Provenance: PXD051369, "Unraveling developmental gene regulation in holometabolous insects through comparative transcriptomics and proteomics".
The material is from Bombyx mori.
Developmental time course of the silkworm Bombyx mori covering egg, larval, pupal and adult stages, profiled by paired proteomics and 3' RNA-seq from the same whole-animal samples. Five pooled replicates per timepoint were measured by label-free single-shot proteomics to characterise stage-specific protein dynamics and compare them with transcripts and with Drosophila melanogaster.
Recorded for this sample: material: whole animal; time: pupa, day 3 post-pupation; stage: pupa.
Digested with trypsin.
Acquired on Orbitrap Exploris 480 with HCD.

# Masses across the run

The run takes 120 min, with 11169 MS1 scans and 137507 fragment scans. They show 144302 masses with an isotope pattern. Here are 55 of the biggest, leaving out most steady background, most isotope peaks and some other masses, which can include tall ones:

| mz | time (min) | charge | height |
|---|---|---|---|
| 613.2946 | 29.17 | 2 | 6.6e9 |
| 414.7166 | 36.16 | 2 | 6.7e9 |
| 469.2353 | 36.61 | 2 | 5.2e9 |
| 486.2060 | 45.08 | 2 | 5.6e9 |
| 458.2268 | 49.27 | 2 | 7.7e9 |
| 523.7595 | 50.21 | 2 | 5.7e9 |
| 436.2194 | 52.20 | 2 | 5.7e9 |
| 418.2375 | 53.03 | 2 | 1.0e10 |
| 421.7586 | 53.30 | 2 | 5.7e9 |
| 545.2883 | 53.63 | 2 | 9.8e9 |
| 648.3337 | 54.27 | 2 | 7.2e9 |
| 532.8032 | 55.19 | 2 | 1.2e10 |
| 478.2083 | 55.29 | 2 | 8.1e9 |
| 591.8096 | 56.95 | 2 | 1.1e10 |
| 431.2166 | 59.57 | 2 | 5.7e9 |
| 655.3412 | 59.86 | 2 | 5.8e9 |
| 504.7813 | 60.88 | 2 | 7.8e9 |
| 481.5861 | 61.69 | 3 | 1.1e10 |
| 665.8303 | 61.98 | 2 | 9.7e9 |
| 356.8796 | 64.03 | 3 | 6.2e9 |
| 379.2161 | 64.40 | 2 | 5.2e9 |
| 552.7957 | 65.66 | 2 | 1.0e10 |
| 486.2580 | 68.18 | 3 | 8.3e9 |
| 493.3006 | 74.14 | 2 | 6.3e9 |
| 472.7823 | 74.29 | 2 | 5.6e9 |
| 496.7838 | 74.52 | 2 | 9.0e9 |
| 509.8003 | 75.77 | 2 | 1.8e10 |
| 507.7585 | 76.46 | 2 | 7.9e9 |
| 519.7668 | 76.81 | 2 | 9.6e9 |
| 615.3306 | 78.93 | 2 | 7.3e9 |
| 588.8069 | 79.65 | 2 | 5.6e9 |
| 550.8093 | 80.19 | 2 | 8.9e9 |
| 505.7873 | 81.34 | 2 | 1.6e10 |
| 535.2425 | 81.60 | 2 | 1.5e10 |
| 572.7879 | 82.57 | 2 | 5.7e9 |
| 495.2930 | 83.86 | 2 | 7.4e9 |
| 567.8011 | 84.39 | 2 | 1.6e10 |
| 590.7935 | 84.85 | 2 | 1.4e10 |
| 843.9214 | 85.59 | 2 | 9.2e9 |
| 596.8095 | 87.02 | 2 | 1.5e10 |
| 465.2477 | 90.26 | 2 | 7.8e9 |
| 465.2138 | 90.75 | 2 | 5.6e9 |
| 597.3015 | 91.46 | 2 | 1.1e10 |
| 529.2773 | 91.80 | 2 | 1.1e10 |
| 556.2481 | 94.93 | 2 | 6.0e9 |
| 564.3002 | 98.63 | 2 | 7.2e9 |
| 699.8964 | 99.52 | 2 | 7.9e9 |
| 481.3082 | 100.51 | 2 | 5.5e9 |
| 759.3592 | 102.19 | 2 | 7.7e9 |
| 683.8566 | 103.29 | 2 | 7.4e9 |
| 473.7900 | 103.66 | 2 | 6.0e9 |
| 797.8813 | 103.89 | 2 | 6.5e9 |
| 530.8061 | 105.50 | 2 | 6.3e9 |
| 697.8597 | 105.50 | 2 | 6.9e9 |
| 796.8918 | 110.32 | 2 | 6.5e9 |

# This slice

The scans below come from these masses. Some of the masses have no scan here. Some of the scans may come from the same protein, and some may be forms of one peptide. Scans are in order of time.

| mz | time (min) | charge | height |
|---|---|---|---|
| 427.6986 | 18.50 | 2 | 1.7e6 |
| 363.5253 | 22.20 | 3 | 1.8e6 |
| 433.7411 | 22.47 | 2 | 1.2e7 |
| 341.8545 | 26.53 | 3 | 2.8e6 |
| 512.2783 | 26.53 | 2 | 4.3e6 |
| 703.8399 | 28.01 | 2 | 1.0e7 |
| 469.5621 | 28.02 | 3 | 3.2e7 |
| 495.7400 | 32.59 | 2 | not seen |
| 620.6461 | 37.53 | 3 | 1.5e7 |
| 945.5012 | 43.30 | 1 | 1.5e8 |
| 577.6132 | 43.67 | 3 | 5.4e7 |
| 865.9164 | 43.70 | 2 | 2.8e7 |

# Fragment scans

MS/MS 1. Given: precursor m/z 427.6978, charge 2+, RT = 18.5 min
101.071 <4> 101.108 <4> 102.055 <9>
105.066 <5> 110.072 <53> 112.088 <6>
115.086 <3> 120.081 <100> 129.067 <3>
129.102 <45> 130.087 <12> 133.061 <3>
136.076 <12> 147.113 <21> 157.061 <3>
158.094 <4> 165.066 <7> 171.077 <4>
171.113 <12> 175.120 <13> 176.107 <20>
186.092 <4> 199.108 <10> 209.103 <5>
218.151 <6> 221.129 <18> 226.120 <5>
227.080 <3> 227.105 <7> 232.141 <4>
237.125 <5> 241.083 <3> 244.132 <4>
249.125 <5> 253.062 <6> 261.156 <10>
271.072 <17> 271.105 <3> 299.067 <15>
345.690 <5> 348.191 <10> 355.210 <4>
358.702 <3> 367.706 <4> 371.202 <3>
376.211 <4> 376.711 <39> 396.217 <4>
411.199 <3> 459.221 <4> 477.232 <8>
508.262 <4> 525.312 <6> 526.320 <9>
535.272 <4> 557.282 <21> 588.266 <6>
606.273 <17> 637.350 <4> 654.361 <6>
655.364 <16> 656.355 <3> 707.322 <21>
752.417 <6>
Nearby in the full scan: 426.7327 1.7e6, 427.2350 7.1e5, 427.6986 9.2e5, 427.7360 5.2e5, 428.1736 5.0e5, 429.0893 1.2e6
First choice: FTEESNK
Probability correct: 98%
From: Lamin Dm0 (101743323, A0A8R1WPW6)
What each peak is:
  101.11 Imm-K
  102.06 Imm-E
  120.08 Imm-F
  129.10 y1-H2O+
  130.09 y1-NH3+
  147.11 y1+
  221.13 a2+
  244.13 y2-NH3+
  249.13 b2+
  261.16 y2+
  348.19 y3+
  459.22 y4-H2O+
  477.23 y4+
  588.27 y5-H2O+
  606.27 y5+
  707.32 y6+

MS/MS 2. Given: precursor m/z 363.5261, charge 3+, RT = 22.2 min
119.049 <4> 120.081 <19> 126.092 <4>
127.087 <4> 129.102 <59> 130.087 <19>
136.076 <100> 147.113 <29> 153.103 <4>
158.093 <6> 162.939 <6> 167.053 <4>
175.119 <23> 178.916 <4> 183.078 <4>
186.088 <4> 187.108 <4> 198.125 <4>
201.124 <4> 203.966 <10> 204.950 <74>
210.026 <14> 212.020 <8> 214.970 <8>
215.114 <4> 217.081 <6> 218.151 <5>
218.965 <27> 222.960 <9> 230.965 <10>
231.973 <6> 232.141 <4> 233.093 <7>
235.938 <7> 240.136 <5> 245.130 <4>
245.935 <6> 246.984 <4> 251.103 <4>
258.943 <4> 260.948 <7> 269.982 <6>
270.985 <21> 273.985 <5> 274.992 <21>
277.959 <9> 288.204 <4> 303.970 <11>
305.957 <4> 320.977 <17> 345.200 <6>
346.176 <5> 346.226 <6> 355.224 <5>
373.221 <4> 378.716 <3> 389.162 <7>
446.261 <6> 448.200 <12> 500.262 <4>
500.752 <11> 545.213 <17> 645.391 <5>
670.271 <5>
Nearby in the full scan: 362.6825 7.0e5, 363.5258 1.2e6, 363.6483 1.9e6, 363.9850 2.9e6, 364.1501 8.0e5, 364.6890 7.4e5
First choice: AQDEAKDLAK
Probability correct: 90%
From: Lamin Dm0 (101743323, A0A8R1WPW6)
What each peak is:
  129.10 y1-H2O+
  130.09 y1-NH3+
  147.11 y1+
  183.08 b2-NH3+
  201.12 y2-NH3+
  218.15 y2+
  378.72 y7-H2O++
  446.26 y4+
  500.26 y9-H2O++
  500.75 y9-NH3++
  645.39 y6+

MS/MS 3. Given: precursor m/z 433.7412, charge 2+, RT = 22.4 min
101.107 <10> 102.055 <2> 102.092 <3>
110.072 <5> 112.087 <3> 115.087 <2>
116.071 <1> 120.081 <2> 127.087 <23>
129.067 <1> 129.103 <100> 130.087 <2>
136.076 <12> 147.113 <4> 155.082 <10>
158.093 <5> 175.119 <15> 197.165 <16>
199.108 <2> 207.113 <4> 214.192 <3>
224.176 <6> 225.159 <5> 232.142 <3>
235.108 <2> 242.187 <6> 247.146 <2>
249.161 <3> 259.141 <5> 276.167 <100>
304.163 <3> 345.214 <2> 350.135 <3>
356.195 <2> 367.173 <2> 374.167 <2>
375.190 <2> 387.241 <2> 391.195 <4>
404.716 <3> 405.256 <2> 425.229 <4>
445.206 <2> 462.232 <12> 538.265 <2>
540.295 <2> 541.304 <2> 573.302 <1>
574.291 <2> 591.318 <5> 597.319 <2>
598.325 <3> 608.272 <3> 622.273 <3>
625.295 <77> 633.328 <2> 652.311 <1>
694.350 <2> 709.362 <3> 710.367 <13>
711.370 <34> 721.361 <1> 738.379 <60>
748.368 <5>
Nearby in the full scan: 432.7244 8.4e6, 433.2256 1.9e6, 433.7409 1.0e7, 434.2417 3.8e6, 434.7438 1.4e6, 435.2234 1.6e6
First choice: KLYADTR
Probability correct: 99%
From: Lamin Dm0 (101743323, A0A8R1WPW6)
What each peak is:
  101.11 a1+
  112.09 Imm-R-NH3
  136.08 Imm-Y
  158.09 y1-NH3+
  175.12 y1+
  207.11 internal YA-CO
  214.19 a2+
  224.18 b2-H2O+
  225.16 b2-NH3+
  235.11 internal YA
  242.19 b2+
  259.14 y2-NH3+
  276.17 y2+
  350.14 internal YAD
  374.17 y3-NH3+
  387.24 b3-H2O+
  391.20 y3+
  425.23 parent-NH3++
  445.21 y4-NH3+
  462.23 y4+
  573.30 b5-H2O+
  574.29 b5-NH3+
  591.32 b5+
  608.27 y5-NH3+
  625.30 y5+
  738.38 y6+

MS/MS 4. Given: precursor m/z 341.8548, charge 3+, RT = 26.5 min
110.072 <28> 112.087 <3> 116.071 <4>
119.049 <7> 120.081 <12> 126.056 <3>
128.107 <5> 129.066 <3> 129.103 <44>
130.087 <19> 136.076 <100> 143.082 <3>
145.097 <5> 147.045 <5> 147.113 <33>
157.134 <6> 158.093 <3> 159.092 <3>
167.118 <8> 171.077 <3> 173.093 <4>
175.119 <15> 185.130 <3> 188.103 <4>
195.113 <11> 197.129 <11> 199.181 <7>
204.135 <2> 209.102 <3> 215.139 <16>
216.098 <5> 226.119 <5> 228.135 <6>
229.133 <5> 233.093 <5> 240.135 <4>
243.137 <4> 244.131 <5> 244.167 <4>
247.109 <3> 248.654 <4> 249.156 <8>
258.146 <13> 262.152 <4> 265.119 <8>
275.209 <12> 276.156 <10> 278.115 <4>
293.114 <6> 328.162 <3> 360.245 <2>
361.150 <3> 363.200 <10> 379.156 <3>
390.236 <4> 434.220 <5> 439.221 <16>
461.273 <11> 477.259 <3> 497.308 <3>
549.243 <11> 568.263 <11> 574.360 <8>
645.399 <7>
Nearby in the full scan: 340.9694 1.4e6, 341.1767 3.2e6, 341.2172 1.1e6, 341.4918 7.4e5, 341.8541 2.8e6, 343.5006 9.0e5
First choice: YNTALADKK
Probability correct: 99%
From: Lamin Dm0 (101743323, A0A8R1WPW6)
What each peak is:
  129.10 y1-H2O+
  130.09 y1-NH3+
  136.08 Imm-Y
  147.11 y1+
  275.21 y2+
  278.12 b2+
  361.15 b3-H2O+
  390.24 y3+
  439.22 b8++
  461.27 y4+
  574.36 y5+
  645.40 y6+

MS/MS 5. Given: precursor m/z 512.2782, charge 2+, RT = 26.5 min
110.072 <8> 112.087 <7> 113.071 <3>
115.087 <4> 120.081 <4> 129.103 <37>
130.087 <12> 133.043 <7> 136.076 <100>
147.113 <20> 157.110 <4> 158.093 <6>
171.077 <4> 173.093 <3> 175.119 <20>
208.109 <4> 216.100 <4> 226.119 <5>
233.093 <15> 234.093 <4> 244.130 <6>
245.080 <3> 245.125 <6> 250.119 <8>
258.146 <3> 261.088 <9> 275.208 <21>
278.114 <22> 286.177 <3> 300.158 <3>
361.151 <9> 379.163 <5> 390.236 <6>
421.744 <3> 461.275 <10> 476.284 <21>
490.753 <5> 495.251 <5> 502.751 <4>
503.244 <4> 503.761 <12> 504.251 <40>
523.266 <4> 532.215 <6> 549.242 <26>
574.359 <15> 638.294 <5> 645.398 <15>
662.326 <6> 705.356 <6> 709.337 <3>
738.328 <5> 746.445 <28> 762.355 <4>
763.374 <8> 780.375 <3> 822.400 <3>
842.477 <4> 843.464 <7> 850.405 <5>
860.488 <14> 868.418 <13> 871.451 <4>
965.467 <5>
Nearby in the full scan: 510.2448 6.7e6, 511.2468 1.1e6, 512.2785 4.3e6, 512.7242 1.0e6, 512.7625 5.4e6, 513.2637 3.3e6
Same neutral mass as scan 4, in a different charge state and at about the same time. Recurring here: that scan's b2+, y1+, y2+, y3+, y4+, y5+ and y6+.
First choice: YNTALADKK
Probability correct: 99%
From: Lamin Dm0 (101743323, A0A8R1WPW6)
What each peak is:
  129.10 y1-H2O+
  130.09 y1-NH3+
  136.08 Imm-Y
  147.11 y1+
  173.09 internal TA
  216.10 internal NT
  244.13 internal DK
  250.12 a2+
  261.09 b2-NH3+
  275.21 y2+
  278.11 b2+
  286.18 internal TAL
  300.16 internal LAD
  361.15 b3-H2O+
  379.16 b3+
  390.24 y3+
  421.74 y8-H2O++
  461.28 y4+
  503.76 parent-NH3++
  574.36 y5+
  645.40 y6+
  746.45 y7+
  842.48 y8-H2O+
  843.46 y8-NH3+
  860.49 y8+
Probably co-isolated: RYNDLTSR (2+, m/z 512.76): y1+ 175.12, y4+ 476.28, b4+ 549.24, b5+ 662.33, y6+ 705.36, b6+ 763.37, b7+ 850.41, y7+ 868.42

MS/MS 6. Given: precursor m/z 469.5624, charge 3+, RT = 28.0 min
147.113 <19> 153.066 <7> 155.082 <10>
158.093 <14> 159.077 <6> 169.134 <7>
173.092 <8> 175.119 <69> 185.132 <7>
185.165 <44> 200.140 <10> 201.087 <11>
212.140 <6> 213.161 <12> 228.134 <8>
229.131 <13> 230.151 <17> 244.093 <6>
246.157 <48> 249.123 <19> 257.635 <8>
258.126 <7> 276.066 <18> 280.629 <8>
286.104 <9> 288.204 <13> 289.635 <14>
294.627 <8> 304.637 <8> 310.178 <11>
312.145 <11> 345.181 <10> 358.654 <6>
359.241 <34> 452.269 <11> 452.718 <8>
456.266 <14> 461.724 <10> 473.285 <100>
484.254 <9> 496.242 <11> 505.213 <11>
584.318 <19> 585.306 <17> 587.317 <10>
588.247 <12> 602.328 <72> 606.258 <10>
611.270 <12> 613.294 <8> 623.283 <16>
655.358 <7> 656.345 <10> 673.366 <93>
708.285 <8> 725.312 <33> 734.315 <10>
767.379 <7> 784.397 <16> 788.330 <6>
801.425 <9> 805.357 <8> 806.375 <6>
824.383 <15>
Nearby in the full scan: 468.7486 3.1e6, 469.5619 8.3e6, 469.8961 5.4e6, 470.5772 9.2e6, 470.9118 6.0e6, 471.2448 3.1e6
First choice: TKDC[Carbamidomethyl]TQAENLAR
Probability correct: 99%
From: Lamin Dm0 (101743323, A0A8R1WPW6)
What each peak is:
  158.09 y1-NH3+
  173.09 b3++
  175.12 y1+
  200.14 internal NL-CO
  201.09 internal AE
  212.14 b2-H2O+
  228.13 internal NL
  229.13 y2-NH3+
  230.15 b2+
  244.09 internal EN
  246.16 y2+
  276.07 internal DC[Carbamidomethyl]
  294.63 b5-H2O++
  345.18 b3+
  358.65 b6-H2O++
  359.24 y3+
  473.29 y4+
  505.21 b4+
  584.32 y5-H2O+
  585.31 y5-NH3+
  588.25 b5-H2O+
  602.33 y5+
  606.26 b5+
  655.36 y6-H2O+
  656.35 y6-NH3+
  673.37 y6+
  734.32 b6+
  784.40 y7-NH3+
  788.33 b7-NH3+
  801.43 y7+
  805.36 b7+

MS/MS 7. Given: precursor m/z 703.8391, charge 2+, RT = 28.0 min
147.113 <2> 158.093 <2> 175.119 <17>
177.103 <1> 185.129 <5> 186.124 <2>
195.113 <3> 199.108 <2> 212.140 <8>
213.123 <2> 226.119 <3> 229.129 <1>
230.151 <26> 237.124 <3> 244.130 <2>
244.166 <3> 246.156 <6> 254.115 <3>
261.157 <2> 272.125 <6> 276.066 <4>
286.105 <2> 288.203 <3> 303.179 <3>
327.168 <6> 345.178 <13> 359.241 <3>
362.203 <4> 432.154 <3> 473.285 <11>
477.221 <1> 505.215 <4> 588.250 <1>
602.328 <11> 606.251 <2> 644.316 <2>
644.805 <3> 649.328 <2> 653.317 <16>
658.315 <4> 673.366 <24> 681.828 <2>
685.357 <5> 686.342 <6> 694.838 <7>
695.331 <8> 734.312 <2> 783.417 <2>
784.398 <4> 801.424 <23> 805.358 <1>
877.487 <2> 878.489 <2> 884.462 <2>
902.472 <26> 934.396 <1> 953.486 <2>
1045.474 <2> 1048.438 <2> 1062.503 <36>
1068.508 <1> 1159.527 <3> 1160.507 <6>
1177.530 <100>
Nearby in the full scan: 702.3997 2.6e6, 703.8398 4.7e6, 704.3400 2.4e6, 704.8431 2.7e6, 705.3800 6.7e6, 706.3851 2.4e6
Same neutral mass as scan 6, in a different charge state and at about the same time. Shared peaks include that scan's b7+, y1+, y2+, y3+, y4+, y5+, y6+ and y7+.
First choice: TKDC[Carbamidomethyl]TQAENLAR
Probability correct: 99%
From: Lamin Dm0 (101743323, A0A8R1WPW6)
What each peak is:
  158.09 y1-NH3+
  175.12 y1+
  185.13 internal LA
  212.14 b2-H2O+
  213.12 b2-NH3+
  229.13 y2-NH3+
  230.15 b2+
  244.13 internal KD
  246.16 y2+
  276.07 internal DC[Carbamidomethyl]
  327.17 b3-H2O+
  345.18 b3+
  359.24 y3+
  473.29 y4+
  505.22 b4+
  588.25 b5-H2O+
  602.33 y5+
  644.32 y11-H2O++
  644.81 y11-NH3++
  653.32 y11++
  673.37 y6+
  694.84 parent-H2O++
  695.33 parent-NH3++
  734.31 b6+
  783.42 y7-H2O+
  784.40 y7-NH3+
  801.42 y7+
  805.36 b7+
  884.46 y8-H2O+
  902.47 y8+
  934.40 b8+
  1045.47 y9-NH3+
  1048.44 b9+
  1062.50 y9+
  1159.53 y10-H2O+
  1160.51 y10-NH3+
  1177.53 y10+

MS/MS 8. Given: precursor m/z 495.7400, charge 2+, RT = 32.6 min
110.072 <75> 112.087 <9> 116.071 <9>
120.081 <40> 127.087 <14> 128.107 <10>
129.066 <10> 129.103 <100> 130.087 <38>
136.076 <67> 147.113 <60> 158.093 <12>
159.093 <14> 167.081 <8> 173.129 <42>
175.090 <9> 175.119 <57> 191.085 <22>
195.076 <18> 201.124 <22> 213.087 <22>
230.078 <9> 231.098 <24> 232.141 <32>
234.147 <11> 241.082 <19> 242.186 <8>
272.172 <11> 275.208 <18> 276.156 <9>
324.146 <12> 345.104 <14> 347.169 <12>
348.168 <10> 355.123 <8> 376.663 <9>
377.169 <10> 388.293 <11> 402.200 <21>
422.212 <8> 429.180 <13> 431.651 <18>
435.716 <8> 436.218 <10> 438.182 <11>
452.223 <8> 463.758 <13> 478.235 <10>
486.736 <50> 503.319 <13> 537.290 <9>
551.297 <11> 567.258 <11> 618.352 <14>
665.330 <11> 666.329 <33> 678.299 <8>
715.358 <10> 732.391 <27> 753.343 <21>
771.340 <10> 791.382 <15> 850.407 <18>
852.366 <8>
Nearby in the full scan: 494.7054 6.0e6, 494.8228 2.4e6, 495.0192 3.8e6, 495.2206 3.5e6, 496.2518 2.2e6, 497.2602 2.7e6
First choice: EENDDLKK
Probability correct: 99%
From: Lamin Dm0 (101743323, A0A8R1WPW6)
What each peak is:
  129.10 y1-H2O+
  130.09 y1-NH3+
  147.11 y1+
  231.10 a2+
  241.08 b2-H2O+
  275.21 y2+
  345.10 internal NDD
  355.12 b3-H2O+
  388.29 y3+
  422.21 y7-H2O++
  486.74 parent-H2O++
  503.32 y4+
  618.35 y5+
  715.36 y6-NH3+
  732.39 y6+

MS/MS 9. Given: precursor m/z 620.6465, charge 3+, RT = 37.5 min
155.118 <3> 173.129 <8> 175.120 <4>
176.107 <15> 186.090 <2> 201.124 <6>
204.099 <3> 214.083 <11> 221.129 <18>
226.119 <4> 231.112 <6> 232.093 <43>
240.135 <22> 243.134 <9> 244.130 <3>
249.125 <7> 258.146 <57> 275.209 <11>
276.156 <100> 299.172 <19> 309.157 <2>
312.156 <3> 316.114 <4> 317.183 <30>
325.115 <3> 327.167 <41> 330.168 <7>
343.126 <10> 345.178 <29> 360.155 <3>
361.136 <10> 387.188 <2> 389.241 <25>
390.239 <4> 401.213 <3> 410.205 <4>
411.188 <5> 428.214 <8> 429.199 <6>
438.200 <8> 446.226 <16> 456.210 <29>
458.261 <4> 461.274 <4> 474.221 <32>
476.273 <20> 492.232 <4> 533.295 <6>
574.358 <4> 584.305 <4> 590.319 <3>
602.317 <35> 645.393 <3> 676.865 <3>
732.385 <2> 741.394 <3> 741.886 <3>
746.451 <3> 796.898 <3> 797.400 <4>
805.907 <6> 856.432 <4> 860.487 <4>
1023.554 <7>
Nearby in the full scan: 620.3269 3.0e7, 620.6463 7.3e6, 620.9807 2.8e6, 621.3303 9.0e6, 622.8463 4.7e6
First choice: FTEESNKYNTALADKK selected as M+1
Probability correct: 90%
From: Lamin Dm0 (101743323, A0A8R1WPW6)
What each peak is:
  221.13 a2+
  231.11 b2-H2O+
  249.13 b2+
  275.21 y2+
  360.16 b3-H2O+
  390.24 y3+
  461.27 y4+
  574.36 y5+
  645.39 y6+
  676.87 y12++
  732.39 y13-H2O++
  746.45 y7+
  796.90 y14-H2O++
  797.40 y14-NH3++
  805.91 y14++
  856.43 y15++
  860.49 y8+
  1023.55 y9+

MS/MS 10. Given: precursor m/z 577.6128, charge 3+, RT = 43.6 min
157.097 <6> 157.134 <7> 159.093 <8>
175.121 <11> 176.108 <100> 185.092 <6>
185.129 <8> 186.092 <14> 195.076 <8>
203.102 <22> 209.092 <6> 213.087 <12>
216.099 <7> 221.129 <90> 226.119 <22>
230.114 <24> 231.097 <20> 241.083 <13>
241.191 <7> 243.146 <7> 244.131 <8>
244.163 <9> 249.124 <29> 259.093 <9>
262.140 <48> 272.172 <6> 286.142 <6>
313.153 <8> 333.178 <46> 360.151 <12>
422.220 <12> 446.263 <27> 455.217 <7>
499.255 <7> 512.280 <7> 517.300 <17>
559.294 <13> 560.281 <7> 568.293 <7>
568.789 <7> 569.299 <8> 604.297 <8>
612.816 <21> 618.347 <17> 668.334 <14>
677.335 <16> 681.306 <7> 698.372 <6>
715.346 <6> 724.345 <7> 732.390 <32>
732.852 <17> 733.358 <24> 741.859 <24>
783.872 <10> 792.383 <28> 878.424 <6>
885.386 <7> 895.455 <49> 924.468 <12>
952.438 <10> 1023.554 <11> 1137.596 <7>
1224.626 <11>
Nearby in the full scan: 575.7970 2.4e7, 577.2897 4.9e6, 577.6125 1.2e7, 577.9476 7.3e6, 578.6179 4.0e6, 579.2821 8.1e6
Compared with scan 1, the neutral mass is about 876.44 Da heavier. Recurring here: that scan's b2+. Shifted by that mass: that scan's y1+ to 1023.55 (y9+ here), y2+ to 1137.60 (y10+ here), y3+ to 1224.63 (y11+ here).
First choice: FTEESNKYNTALADK
Probability correct: 99%
From: Lamin Dm0 (101743323, A0A8R1WPW6)
What each peak is:
  157.13 internal AL-CO
  185.13 internal AL
  203.10 internal TE-CO
  213.09 internal TE-H2O
  216.10 internal NT
  221.13 a2+
  231.10 internal TE
  241.08 internal EE-H2O
  243.15 internal NK
  244.13 y2-H2O+
  249.12 b2+
  259.09 internal EE
  262.14 y2+
  333.18 y3+
  446.26 y4+
  512.28 y9++
  517.30 y5+
  569.30 y10++
  604.30 y11-NH3++
  612.82 y11++
  618.35 y6+
  668.33 y12-H2O++
  677.34 y12++
  732.39 y7+
  732.85 y13-H2O++
  733.36 y13-H2O++ M+1
  741.86 y13++
  792.38 y14++
  878.42 y8-NH3+
  895.46 y8+
  1023.55 y9+
  1137.60 y10+
  1224.63 y11+

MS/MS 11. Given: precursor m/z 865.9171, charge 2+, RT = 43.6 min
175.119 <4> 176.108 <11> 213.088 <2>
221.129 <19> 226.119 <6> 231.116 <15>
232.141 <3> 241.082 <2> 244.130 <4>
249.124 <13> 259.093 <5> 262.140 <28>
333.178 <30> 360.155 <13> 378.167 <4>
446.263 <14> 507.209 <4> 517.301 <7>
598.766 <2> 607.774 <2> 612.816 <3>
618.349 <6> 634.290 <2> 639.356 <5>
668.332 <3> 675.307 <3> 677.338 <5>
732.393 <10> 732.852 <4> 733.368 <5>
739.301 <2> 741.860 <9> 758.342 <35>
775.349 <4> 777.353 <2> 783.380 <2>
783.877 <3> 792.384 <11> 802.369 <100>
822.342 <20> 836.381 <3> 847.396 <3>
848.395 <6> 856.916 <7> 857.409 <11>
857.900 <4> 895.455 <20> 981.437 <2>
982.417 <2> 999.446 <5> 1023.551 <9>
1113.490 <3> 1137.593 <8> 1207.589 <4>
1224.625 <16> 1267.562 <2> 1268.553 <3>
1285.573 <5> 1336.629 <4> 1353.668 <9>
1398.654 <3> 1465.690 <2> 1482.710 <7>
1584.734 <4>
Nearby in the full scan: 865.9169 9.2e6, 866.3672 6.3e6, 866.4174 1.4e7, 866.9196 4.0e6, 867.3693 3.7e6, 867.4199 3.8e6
Same neutral mass as scan 10, in a different charge state and at about the same time. Recurring here: that scan's y8+, y9+, y10+, y11+, y11++, y12++, y13++ and y14++.
First choice: FTEESNKYNTALADK
Probability correct: 99%
From: Lamin Dm0 (101743323, A0A8R1WPW6)
What each peak is:
  221.13 a2+
  231.12 b2-H2O+
  241.08 internal EE-H2O
  244.13 y2-H2O+
  249.12 b2+
  259.09 internal EE
  262.14 y2+
  333.18 y3+
  360.16 b3-H2O+
  378.17 b3+
  446.26 y4+
  507.21 b4+
  517.30 y5+
  598.77 b10-H2O++
  607.77 b10++
  612.82 y11++
  618.35 y6+
  634.29 b11-H2O++
  668.33 y12-H2O++
  677.34 y12++
  732.39 y7+
  732.85 y13-H2O++
  741.86 y13++
  783.38 y14-H2O++
  783.88 y14-NH3++
  792.38 y14++
  836.38 b7+
  856.92 parent-H2O++
  857.41 parent-NH3++
  895.46 y8+
  981.44 b8-H2O+
  982.42 b8-NH3+
  999.45 b8+
  1023.55 y9+
  1113.49 b9+
  1137.59 y10+
  1207.59 y11-NH3+
  1224.63 y11+
  1267.56 b11-H2O+
  1268.55 b11-NH3+
  1285.57 b11+
  1353.67 y12+
  1398.65 b12+
  1465.69 y13-NH3+
  1482.71 y13+
  1584.73 b14+

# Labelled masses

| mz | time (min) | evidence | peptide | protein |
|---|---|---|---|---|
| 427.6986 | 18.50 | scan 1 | FTEESNK | Lamin Dm0 (A0A8R1WPW6) |
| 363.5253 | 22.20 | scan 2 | AQDEAKDLAK | Lamin Dm0 (A0A8R1WPW6) |
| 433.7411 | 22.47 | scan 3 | KLYADTR | Lamin Dm0 (A0A8R1WPW6) |
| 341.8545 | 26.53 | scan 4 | YNTALADKK | Lamin Dm0 (A0A8R1WPW6) |
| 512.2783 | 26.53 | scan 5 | YNTALADKK | Lamin Dm0 (A0A8R1WPW6) |
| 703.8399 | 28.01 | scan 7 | TKDC[Carbamidomethyl]TQAENLAR | Lamin Dm0 (A0A8R1WPW6) |
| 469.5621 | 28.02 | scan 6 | TKDC[Carbamidomethyl]TQAENLAR | Lamin Dm0 (A0A8R1WPW6) |
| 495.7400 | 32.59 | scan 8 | EENDDLKK | Lamin Dm0 (A0A8R1WPW6) |
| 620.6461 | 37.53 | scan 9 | FTEESNKYNTALADKK selected as M+1 | Lamin Dm0 (A0A8R1WPW6) |
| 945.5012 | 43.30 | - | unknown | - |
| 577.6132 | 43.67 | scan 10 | FTEESNKYNTALADK | Lamin Dm0 (A0A8R1WPW6) |
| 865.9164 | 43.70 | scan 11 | FTEESNKYNTALADK | Lamin Dm0 (A0A8R1WPW6) |

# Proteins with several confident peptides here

- Scans 1, 2, 3, 4, 5, 6, 7, 8, 9, 10 and 11: 8 peptides of Lamin Dm0 (101743323, A0A8R1WPW6). These scans cover residues 140-147, 153-164, 170-185, 187-196 and 203-209 of its 620 residues.